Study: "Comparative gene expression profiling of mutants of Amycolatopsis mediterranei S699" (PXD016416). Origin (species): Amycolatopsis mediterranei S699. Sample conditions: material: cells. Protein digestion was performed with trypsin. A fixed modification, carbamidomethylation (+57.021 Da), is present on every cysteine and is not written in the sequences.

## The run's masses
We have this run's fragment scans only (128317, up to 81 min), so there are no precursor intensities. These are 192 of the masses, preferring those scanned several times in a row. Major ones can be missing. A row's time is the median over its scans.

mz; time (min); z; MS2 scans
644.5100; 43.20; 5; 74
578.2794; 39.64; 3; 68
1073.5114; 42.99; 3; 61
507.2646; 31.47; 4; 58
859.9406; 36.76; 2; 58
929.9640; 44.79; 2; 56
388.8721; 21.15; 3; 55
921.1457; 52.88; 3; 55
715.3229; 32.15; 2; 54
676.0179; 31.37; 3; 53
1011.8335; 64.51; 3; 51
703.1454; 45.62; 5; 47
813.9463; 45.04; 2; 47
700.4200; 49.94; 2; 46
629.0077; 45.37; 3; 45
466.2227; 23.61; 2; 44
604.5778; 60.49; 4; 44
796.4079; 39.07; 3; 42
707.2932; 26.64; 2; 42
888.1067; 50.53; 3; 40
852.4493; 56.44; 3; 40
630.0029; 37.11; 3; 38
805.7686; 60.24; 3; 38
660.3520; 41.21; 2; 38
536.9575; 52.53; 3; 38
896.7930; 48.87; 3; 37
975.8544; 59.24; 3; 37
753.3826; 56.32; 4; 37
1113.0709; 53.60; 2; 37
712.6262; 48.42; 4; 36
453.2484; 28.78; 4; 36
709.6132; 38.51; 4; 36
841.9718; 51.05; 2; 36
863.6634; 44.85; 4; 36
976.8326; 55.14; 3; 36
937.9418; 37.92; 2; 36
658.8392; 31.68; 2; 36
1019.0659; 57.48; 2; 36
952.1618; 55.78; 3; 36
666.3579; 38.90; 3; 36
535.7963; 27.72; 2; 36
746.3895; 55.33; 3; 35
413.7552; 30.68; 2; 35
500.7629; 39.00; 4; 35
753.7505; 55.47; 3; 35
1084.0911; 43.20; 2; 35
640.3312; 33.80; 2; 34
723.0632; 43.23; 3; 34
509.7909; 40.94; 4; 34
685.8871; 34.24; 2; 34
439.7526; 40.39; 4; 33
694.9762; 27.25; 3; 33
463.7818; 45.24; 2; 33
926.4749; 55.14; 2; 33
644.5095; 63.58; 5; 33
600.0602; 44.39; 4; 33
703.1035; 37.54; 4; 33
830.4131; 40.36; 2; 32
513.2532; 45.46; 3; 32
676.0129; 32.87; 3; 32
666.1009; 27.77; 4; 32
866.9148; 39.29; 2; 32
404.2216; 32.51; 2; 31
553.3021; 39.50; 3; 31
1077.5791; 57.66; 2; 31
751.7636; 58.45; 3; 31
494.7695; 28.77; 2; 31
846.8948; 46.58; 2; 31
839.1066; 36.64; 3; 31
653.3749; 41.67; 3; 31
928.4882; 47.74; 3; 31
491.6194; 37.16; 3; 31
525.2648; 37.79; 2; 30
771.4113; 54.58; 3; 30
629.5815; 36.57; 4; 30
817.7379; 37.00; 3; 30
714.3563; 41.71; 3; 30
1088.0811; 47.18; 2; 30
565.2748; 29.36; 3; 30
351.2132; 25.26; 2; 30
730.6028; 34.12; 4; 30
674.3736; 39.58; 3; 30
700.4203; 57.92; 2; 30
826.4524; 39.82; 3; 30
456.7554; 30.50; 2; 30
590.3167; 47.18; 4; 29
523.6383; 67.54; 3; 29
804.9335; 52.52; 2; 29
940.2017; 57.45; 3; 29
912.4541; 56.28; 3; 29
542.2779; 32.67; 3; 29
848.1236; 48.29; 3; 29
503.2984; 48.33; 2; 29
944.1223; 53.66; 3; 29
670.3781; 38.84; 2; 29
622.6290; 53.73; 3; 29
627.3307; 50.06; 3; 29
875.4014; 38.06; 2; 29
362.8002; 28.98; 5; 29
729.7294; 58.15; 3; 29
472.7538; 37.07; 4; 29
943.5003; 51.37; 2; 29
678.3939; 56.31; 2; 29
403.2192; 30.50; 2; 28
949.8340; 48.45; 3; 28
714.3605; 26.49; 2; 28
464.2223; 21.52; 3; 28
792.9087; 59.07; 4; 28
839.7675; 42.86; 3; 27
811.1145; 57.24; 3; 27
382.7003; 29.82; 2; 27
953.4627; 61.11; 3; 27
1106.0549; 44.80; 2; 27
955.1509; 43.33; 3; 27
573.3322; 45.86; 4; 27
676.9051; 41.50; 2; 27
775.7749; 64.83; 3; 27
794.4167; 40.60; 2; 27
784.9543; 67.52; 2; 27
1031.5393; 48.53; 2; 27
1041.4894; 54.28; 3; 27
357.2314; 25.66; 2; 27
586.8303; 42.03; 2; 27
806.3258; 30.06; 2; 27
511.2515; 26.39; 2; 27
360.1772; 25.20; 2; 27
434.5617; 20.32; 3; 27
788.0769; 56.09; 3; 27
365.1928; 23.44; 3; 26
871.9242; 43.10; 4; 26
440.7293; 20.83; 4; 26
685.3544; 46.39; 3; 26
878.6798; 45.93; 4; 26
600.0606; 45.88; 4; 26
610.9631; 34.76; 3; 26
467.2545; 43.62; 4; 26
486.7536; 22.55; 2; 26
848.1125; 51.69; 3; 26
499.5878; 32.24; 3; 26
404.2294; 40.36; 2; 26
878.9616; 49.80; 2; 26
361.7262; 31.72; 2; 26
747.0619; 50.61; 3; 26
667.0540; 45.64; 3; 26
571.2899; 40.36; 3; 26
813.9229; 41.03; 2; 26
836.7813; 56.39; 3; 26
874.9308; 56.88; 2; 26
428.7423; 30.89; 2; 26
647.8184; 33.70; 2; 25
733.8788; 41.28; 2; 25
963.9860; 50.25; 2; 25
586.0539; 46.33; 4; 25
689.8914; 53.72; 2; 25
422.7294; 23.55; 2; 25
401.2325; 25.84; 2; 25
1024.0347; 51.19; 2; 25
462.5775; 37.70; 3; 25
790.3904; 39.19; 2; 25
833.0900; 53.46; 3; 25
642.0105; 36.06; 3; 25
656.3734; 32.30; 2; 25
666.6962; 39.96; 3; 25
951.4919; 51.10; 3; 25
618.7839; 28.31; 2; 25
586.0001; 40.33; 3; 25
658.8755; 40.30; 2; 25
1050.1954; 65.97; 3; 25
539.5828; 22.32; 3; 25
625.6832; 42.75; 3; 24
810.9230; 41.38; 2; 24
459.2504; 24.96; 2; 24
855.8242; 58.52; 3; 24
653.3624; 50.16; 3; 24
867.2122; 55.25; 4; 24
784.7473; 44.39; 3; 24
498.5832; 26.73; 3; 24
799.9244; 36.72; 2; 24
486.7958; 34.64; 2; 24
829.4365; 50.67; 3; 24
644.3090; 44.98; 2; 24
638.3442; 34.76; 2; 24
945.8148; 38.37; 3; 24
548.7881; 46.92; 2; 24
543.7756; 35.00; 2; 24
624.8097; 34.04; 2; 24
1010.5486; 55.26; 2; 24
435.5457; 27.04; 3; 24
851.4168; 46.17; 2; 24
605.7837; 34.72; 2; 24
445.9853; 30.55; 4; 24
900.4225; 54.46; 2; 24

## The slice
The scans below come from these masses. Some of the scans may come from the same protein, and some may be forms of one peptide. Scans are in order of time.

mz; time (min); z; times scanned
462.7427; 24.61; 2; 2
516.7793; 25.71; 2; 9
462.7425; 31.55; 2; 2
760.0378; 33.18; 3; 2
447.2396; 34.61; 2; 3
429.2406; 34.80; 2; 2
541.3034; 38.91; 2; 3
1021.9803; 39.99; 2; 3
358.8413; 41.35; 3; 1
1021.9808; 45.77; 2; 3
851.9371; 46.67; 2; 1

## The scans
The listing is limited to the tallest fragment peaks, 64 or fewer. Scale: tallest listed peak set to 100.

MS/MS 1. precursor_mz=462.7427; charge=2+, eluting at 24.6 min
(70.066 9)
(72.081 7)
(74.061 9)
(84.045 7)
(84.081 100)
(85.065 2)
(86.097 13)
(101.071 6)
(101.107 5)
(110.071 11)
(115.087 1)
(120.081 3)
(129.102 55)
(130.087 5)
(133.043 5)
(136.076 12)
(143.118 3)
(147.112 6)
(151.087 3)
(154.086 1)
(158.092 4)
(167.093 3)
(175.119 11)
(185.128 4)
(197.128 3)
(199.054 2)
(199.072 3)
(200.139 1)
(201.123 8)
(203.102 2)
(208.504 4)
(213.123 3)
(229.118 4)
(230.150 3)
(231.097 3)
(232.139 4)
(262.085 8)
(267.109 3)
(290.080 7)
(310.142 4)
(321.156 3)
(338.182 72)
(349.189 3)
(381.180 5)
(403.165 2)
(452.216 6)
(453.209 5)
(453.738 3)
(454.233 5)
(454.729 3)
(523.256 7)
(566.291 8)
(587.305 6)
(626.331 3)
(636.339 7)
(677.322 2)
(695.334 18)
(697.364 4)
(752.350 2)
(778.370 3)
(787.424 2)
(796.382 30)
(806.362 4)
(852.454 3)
Interpreted peaks:
ion	m/z
y1	175.12
y2	338.18
y3	453.21
y4	566.29
y5	695.33
y6	796.38
b2	230.15
b5	587.31
y1-NH3	158.09
y2-NH3	321.16
y5-H2O	677.32
y6-H2O	778.37
b2-NH3	213.12
a1	101.11
p-H2O^2	453.74
p-NH3^2	454.23
immonium T	74.06
immonium E-H2O	84.05
immonium K-NH3	84.08
immonium L/I	86.10
immonium Y	136.08
Best candidate: KTELDYR
Estimated probability: 0.99
Competing matches: none close
Protein: Polyketide cyclase/dehydrase (RAM_22755, A0A9R0U9U1)

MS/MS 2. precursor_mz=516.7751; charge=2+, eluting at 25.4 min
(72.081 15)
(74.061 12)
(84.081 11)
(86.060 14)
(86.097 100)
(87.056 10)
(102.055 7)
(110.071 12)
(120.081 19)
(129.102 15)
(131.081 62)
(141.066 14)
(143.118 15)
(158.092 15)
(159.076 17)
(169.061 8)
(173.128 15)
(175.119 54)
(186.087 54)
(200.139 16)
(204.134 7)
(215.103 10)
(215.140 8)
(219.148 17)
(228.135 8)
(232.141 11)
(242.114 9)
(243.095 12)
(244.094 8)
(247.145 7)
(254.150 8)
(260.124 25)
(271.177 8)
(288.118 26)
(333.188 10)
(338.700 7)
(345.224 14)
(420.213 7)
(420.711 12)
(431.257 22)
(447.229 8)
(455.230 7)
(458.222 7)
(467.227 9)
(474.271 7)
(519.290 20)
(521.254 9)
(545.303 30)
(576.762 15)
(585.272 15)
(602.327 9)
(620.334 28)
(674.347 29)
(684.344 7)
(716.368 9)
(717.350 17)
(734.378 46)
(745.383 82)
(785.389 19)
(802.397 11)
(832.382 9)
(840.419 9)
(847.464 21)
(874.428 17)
Interpreted peaks:
ion	m/z
y1	175.12
y3	333.19
y5	519.29
y6	620.33
y7	734.38
y8	847.46
b2	186.09
y6-H2O	602.33
y7-H2O	716.37
y7-NH3	717.35
b2-NH3	169.06
b9-H2O	840.42
a2	158.09
a3	271.18
immonium V	72.08
immonium T	74.06
immonium L/I	86.10
immonium N	87.06
Best candidate: ANINTSVSAR
Estimated probability: 0.99
Competing matches: none close
Protein: Aminotransferase class V/cysteine desulfurase (RAM_10930, A0A9R0U7I1)

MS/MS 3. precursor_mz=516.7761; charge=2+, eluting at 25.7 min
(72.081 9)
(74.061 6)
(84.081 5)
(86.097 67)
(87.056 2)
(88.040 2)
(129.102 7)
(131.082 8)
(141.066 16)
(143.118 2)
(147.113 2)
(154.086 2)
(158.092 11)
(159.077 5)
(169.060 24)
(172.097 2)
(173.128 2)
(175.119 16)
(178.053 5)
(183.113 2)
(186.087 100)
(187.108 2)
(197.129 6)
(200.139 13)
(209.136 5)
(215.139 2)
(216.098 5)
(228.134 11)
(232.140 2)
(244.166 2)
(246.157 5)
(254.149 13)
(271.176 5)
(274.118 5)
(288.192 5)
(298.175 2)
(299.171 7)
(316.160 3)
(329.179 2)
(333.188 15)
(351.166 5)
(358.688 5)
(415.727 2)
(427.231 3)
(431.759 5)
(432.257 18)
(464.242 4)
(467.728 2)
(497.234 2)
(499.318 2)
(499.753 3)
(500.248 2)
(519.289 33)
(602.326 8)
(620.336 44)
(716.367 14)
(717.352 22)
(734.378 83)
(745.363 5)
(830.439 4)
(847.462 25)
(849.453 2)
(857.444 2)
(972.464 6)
Same precursor as scan 2 and at about the same time. Shared peaks include scan 2's b2, y1, y3, y5, y6, y7 and y8.
Interpreted peaks:
ion	m/z
y1	175.12
y2	246.16
y3	333.19
y4	432.26
y5	519.29
y6	620.34
y7	734.38
y8	847.46
b2	186.09
b3	299.17
y3-NH3	316.16
y6-H2O	602.33
y7-H2O	716.37
y7-NH3	717.35
y7-H2O^2	358.69
y8-NH3	830.44
b2-NH3	169.06
b5-NH3	497.23
a2	158.09
a3	271.18
int SA-CO	131.08
int SA-H2O	141.07
int SA	159.08
int SV	187.11
int NI-CO	200.14
int NT	216.10
int NI	228.13
int INT	329.18
immonium V	72.08
immonium T	74.06
immonium L/I	86.10
immonium N	87.06
Best candidate: ANINTSVSAR
Estimated probability: 0.99
Competing matches: none close
Protein: Aminotransferase class V/cysteine desulfurase (RAM_10930, A0A9R0U7I1)

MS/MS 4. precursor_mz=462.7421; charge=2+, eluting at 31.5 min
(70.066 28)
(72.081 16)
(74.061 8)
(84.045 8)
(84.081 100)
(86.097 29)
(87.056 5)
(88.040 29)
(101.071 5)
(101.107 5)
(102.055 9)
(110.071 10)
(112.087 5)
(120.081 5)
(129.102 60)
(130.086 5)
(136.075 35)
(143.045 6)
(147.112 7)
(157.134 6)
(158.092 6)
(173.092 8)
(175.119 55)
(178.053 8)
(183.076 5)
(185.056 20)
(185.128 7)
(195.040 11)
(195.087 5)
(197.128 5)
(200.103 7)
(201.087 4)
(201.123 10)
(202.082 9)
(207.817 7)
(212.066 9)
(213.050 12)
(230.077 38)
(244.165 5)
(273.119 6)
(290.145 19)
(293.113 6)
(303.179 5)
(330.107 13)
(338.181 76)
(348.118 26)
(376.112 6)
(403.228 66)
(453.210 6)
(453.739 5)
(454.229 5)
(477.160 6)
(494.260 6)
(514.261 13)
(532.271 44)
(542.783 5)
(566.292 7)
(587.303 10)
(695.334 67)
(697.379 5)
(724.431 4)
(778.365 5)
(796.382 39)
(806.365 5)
The same precursor as scan 1, but 7 min later. Shared peaks include that scan's b5, y1, y2, y3, y4, y5 and y6.
Interpreted peaks:
ion	m/z
y1	175.12
y2	338.18
y3	453.21
y4	566.29
y5	695.33
y6	796.38
b5	587.30
y1-NH3	158.09
y6-H2O	778.37
a1	101.11
p-H2O^2	453.74
p-NH3^2	454.23
immonium T	74.06
immonium E-H2O	84.05
immonium K-NH3	84.08
immonium L/I	86.10
immonium D	88.04
immonium E	102.06
immonium R-NH3	112.09
immonium Y	136.08
Best candidate: KTELDYR
Estimated probability: 0.99
Competing matches: none close
Protein: Polyketide cyclase/dehydrase (RAM_22755, A0A9R0U9U1)

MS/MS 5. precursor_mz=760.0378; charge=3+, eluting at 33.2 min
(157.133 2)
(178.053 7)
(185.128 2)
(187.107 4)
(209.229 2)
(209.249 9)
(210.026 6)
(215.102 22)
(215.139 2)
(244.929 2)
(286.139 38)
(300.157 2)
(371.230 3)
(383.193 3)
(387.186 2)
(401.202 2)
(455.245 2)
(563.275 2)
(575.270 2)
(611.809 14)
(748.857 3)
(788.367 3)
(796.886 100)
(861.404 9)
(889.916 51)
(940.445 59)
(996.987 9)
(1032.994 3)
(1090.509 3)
Interpreted peaks:
ion	m/z
y11^2	611.81
y15^2	796.89
y16^2	861.40
y17^2	889.92
y18^2	940.45
y19^2	996.99
b2	215.10
b3	286.14
y15-NH3^2	788.37
a2	187.11
int AL-CO	157.13
int AL	185.13
int LT	215.14
int DAL	300.16
int DALT	401.20
Best candidate: VDALTGEPSADEEEAPARPAPR
Estimated probability: 0.90
Competing matches: none close
Protein: Mce-associated membrane protein (RAM_03125, A0A9R0NR56)

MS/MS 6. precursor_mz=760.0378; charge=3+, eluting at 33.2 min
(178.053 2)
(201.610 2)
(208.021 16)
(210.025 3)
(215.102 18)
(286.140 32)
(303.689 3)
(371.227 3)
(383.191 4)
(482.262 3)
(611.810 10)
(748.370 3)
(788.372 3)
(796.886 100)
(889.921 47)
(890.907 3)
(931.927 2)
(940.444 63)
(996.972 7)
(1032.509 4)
The same precursor as scan 5 and at about the same time. Recurring here: scan 5's b2, b3, y11^2, y15^2, y17^2, y18^2 and y19^2.
Interpreted peaks:
ion	m/z
y11^2	611.81
y14^2	748.37
y15^2	796.89
y17^2	889.92
y18^2	940.44
y19^2	996.97
y20^2	1032.51
b2	215.10
b3	286.14
y15-NH3^2	788.37
y18-NH3^2	931.93
b5-H2O	482.26
Best candidate: VDALTGEPSADEEEAPARPAPR
Estimated probability: 0.90
Competing matches: none close
Protein: Mce-associated membrane protein (RAM_03125, A0A9R0NR56)

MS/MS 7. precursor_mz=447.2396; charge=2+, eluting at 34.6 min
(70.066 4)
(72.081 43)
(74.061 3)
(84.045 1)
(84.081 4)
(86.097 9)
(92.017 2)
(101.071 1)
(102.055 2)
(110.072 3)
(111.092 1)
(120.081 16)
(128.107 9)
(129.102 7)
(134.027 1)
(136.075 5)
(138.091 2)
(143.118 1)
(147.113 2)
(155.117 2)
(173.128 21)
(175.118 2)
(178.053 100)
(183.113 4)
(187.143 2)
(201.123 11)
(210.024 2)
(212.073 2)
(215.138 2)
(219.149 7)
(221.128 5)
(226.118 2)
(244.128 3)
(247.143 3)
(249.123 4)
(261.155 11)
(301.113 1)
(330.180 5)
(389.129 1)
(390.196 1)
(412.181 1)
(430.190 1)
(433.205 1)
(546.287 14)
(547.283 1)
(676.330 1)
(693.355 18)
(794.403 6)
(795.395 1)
Interpreted peaks:
ion	m/z
y1	147.11
y2	261.16
y3	390.20
y5	546.29
y6	693.36
y7	794.40
b2	201.12
y1-H2O	129.10
y2-NH3	244.13
y4-NH3	430.19
y6-NH3	676.33
b2-H2O	183.11
b3-H2O	330.18
a2	173.13
int FV-CO	219.15
int TF-CO	221.13
int FV	247.14
int TF	249.12
int GEN	301.11
int FVGE	433.21
immonium V	72.08
immonium T	74.06
immonium E-H2O	84.05
immonium K-NH3	84.08
immonium E	102.06
immonium F	120.08
Best candidate: VTFVGENK
Estimated probability: 0.99
Competing matches: none close
Protein: Polyketide cyclase/dehydrase (RAM_22755, A0A9R0U9U1)

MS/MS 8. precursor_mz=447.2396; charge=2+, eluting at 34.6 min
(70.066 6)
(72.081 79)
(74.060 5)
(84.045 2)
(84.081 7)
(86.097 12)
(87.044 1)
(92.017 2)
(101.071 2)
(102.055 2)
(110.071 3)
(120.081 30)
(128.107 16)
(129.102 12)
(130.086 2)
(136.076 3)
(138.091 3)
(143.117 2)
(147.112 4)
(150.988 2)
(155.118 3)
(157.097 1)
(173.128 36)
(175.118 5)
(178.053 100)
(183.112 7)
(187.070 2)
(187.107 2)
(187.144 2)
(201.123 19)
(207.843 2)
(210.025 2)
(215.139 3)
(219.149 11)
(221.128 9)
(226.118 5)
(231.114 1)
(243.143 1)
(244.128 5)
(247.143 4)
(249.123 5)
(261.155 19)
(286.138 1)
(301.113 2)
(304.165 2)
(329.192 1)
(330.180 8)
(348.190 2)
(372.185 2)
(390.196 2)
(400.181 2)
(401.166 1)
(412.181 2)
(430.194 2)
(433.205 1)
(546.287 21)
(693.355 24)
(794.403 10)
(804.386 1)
Same precursor as scan 7 and at about the same time. The peaks in common include scan 7's b2, y1, y2, y3, y5, y6 and y7.
Interpreted peaks:
ion	m/z
y1	147.11
y2	261.16
y3	390.20
y5	546.29
y6	693.36
y7	794.40
b2	201.12
b3	348.19
y1-H2O	129.10
y1-NH3	130.09
y2-H2O	243.14
y2-NH3	244.13
y3-H2O	372.19
y4-NH3	430.19
b2-H2O	183.11
b3-H2O	330.18
a2	173.13
int VG	157.10
int GE	187.07
int FV-CO	219.15
int TF-CO	221.13
int TF-H2O	231.11
int FV	247.14
int TF	249.12
int VGE	286.14
int GEN	301.11
int FVG	304.17
int VGEN	400.18
int FVGE	433.21
immonium V	72.08
immonium T	74.06
immonium E-H2O	84.05
immonium K-NH3	84.08
immonium E	102.06
immonium F	120.08
Best candidate: VTFVGENK
Estimated probability: 0.99
Competing matches: none close
Protein: Polyketide cyclase/dehydrase (RAM_22755, A0A9R0U9U1)

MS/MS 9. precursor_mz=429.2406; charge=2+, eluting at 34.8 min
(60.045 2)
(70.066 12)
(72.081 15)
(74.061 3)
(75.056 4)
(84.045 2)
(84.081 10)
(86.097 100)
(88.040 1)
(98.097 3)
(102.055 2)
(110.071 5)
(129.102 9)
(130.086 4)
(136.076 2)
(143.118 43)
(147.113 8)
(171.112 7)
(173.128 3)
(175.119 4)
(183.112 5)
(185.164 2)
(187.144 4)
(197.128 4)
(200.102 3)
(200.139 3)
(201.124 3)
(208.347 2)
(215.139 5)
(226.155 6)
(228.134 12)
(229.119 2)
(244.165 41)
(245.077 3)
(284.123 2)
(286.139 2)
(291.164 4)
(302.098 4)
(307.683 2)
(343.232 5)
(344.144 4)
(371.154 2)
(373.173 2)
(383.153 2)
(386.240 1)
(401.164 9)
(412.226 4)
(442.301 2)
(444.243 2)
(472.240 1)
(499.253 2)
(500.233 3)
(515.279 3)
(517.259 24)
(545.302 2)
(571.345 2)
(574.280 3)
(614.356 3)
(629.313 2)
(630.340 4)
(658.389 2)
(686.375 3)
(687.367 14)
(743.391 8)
Interpreted peaks:
ion	m/z
y1	147.11
y2	244.17
y3	343.23
y4	442.30
y5	571.35
y6	686.38
y7	743.39
b2	171.11
b3	286.14
y1-H2O	129.10
y1-NH3	130.09
y2-H2O	226.16
a2	143.12
int VP	197.13
int EV-CO	201.12
int EV	229.12
int DE	245.08
int GDE	302.10
int DEV	344.14
int GDEV	401.16
immonium P	70.07
immonium V	72.08
immonium E-H2O	84.05
immonium K-NH3	84.08
immonium L/I	86.10
immonium D	88.04
immonium E	102.06
Best candidate: LGDEVVPK with an M+1 precursor
Estimated probability: 0.90
Competing matches: none close
Protein: Polyketide cyclase/dehydrase (RAM_22755, A0A9R0U9U1)

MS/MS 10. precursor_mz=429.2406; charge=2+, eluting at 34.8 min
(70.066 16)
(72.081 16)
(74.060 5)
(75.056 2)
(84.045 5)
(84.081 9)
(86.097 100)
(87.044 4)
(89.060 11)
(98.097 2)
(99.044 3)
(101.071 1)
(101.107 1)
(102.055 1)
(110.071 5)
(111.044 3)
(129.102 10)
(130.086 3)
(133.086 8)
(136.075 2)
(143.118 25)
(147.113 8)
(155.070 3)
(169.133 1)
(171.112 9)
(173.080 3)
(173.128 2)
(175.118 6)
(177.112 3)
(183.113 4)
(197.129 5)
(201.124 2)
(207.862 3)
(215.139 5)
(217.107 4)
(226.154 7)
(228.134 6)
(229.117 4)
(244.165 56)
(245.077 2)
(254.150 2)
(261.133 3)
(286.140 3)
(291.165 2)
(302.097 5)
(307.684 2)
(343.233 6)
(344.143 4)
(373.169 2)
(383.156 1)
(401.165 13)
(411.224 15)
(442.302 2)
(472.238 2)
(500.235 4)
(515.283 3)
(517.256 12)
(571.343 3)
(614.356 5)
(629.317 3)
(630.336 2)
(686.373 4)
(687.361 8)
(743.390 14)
Interpreted peaks:
ion	m/z
y1	147.11
y2	244.17
y3	343.23
y4	442.30
y5	571.34
y6	686.37
y7	743.39
b2	171.11
b3	286.14
y1-H2O	129.10
y1-NH3	130.09
y2-H2O	226.15
a2	143.12
int VP-CO	169.13
int VP	197.13
int EV-CO	201.12
int EV	229.12
int DE	245.08
int GDE	302.10
int DEV	344.14
int GDEV	401.17
immonium P	70.07
immonium V	72.08
immonium E-H2O	84.05
immonium K-NH3	84.08
immonium L/I	86.10
immonium K	101.11
immonium E	102.06
Best candidate: LGDEVVPK with an M+1 precursor
Estimated probability: 0.90
Competing matches: none close
Protein: Polyketide cyclase/dehydrase (RAM_22755, A0A9R0U9U1)

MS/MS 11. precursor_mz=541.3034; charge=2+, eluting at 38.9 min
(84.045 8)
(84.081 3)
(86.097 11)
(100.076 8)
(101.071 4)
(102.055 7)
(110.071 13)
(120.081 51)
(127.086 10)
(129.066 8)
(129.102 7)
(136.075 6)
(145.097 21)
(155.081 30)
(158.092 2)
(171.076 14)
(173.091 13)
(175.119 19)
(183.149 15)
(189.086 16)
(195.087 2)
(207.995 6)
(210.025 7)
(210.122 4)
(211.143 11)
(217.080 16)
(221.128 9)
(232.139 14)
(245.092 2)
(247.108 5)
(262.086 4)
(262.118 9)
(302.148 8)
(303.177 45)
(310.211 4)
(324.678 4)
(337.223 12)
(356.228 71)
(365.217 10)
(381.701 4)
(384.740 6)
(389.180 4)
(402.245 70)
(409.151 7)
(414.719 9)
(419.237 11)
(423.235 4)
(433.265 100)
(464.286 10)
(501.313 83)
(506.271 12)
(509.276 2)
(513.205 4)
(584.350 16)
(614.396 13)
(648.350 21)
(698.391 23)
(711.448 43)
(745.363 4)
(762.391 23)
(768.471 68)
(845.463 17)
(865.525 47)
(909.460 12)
Interpreted peaks:
ion	m/z
y1	175.12
y3	303.18
y4	402.25
y5	501.31
y6	614.40
y7	711.45
y7^2	356.23
y8	768.47
y8^2	384.74
y9	865.53
y9^2	433.27
b2	217.08
y1-NH3	158.09
a2	189.09
int GA-CO	101.07
int PG-CO	127.09
int GA	129.07
int PG	155.08
int PI-CO	183.15
int PI	211.14
int PIV	310.21
int PGPI	365.22
int PGPIV	464.29
immonium L/I	86.10
Best candidate: TDPGPIVVGAR
Estimated probability: 0.99
Competing matches: none close
Protein: Polyketide cyclase/dehydrase (RAM_22755, A0A9R0U9U1)

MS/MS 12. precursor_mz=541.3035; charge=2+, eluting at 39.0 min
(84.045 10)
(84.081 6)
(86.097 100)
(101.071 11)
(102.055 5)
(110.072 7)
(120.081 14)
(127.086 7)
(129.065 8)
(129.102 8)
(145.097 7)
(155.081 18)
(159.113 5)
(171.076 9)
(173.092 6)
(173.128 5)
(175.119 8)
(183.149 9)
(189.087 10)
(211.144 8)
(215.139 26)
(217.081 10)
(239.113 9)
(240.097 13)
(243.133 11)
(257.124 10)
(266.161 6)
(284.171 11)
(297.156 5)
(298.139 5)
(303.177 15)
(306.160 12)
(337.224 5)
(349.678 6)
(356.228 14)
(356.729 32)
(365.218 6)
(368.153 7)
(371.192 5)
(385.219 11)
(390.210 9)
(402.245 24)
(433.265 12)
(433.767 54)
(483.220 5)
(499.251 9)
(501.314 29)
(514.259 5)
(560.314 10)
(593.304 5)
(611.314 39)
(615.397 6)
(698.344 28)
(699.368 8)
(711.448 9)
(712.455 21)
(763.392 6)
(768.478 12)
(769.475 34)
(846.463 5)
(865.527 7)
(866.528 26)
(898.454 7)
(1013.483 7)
Same precursor as scan 11 and at about the same time. Recurring here: that scan's y3, y4, y5, y7, y7^2, y8, y9 and y9^2.
Interpreted peaks:
ion	m/z
y1	175.12
y3	303.18
y4	402.25
y5	501.31
y7	711.45
y7^2	356.23
y8	768.48
y9	865.53
y9^2	433.27
b2	217.08
y4-NH3	385.22
a2	189.09
int PGPI	365.22
immonium L/I	86.10
Best candidate: TDPGPIVVGAR
Estimated probability: 0.99
Competing matches: none close
Protein: Polyketide cyclase/dehydrase (RAM_22755, A0A9R0U9U1)
Probably mixed in: LEQQIDSLSPETHK, charge 3, m/z 542.28; its peaks: b2 243.13, y2 284.17, b3 371.19, b4 499.25, y4 514.26, y5 611.31, y6 698.34, y9 1013.48

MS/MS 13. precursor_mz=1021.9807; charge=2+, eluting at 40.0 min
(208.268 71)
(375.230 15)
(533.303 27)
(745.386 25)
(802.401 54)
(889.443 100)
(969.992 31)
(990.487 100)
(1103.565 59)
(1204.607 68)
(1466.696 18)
Interpreted peaks:
ion	m/z
y3	375.23
y5	533.30
y7	745.39
y8	802.40
y9	889.44
y10	990.49
y11	1103.57
y12	1204.61
y14	1466.70
Best candidate: TATSTDDFTLTSGPDGTTVR
Estimated probability: 0.90
Competing matches: none close
Protein: Polyketide cyclase/dehydrase (RAM_22755, A0A9R0U9U1)

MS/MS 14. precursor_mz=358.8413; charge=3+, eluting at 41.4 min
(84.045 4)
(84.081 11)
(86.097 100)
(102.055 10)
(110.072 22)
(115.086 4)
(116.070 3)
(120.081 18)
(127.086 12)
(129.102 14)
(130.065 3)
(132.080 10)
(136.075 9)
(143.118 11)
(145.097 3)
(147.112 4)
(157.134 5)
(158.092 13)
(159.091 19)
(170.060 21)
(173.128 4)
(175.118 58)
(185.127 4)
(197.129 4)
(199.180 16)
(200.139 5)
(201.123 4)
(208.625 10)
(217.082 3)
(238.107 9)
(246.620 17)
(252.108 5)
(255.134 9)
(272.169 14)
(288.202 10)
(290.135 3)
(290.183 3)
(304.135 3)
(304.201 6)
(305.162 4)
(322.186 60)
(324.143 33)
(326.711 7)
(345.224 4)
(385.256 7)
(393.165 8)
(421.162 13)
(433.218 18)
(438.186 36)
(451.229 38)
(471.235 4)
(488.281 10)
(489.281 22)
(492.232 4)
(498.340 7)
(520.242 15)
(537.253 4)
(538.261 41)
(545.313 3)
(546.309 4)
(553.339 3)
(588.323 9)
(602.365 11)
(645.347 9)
Interpreted peaks:
ion	m/z
y1	175.12
y2	322.19
y3	451.23
y4	538.26
b2	324.14
b3	438.19
b4	537.25
y1-NH3	158.09
y2-NH3	305.16
y3-H2O	433.22
b3-NH3	421.16
b5-NH3^2	304.14
int SE	217.08
int HN	252.11
immonium E-H2O	84.05
immonium E	102.06
immonium H	110.07
immonium F	120.08
immonium W	159.09
Best candidate: WHNVSEFR
Estimated probability: 0.99
Competing matches: none close
Protein: Polyketide cyclase/dehydrase (RAM_22755, A0A9R0U9U1)

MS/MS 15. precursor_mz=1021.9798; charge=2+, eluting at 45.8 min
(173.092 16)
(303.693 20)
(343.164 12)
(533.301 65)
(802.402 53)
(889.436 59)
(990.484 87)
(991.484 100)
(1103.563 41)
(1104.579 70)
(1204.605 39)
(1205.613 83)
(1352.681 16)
The same precursor as scan 13, but 6 min later. Recurring here: that scan's y5, y8, y9, y10, y11 and y12.
Interpreted peaks:
ion	m/z
y5	533.30
y8	802.40
y9	889.44
y10	990.48
y11	1103.56
y12	1204.61
b2	173.09
b4-H2O	343.16
y10+i	991.48
Best candidate: TATSTDDFTLTSGPDGTTVR
Estimated probability: 0.90
Competing matches: none close
Protein: Polyketide cyclase/dehydrase (RAM_22755, A0A9R0U9U1)

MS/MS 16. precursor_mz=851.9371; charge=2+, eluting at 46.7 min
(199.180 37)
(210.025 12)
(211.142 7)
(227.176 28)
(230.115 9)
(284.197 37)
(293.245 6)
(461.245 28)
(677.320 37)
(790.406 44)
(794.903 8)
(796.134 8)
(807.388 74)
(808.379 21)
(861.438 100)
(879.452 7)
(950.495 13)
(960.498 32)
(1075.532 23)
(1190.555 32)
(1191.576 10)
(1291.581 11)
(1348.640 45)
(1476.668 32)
Interpreted peaks:
ion	m/z
y4	461.25
y6	677.32
y7	790.41
y8	861.44
y9	960.50
y10	1075.53
y11	1190.56
y13	1348.64
y15	1476.67
b2	227.18
b3	284.20
a2	199.18
int AGT	230.12
Best candidate: LLGAGTDDVALTDNATR
Estimated probability: 0.99
Competing matches: none close
Protein: Aminotransferase class V/cysteine desulfurase (RAM_10930, A0A9R0U7I1)

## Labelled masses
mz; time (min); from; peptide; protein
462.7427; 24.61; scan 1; KTELDYR; Polyketide cyclase/dehydrase (A0A9R0U9U1)
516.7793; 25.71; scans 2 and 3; ANINTSVSAR; Aminotransferase class V/cysteine desulfurase (A0A9R0U7I1)
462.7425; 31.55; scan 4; KTELDYR; Polyketide cyclase/dehydrase (A0A9R0U9U1)
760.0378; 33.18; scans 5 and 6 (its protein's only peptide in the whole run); VDALTGEPSADEEEAPARPAPR; Mce-associated membrane protein (A0A9R0NR56) (rests on one peptide)
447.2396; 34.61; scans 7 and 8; VTFVGENK; Polyketide cyclase/dehydrase (A0A9R0U9U1)
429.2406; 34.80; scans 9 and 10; LGDEVVPK with an M+1 precursor; Polyketide cyclase/dehydrase (A0A9R0U9U1)
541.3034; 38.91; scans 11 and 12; TDPGPIVVGAR; Polyketide cyclase/dehydrase (A0A9R0U9U1)
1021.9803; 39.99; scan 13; TATSTDDFTLTSGPDGTTVR; Polyketide cyclase/dehydrase (A0A9R0U9U1)
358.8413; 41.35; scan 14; WHNVSEFR; Polyketide cyclase/dehydrase (A0A9R0U9U1)
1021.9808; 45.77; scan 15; TATSTDDFTLTSGPDGTTVR; Polyketide cyclase/dehydrase (A0A9R0U9U1)
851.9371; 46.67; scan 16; LLGAGTDDVALTDNATR; Aminotransferase class V/cysteine desulfurase (A0A9R0U7I1)

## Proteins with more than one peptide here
- Scans 1, 4, 7, 8, 9, 10, 11, 12, 13, 14 and 15: 6 peptides of Polyketide cyclase/dehydrase (RAM_22755, A0A9R0U9U1). These scans cover residues 40-58, 61-67, 76-103 and 128-135 of its 144 residues.
- Scans 2, 3 and 16: 2 peptides of Aminotransferase class V/cysteine desulfurase (RAM_10930, A0A9R0U7I1). These scans cover residues 70-86 and 341-350 of its 386 residues.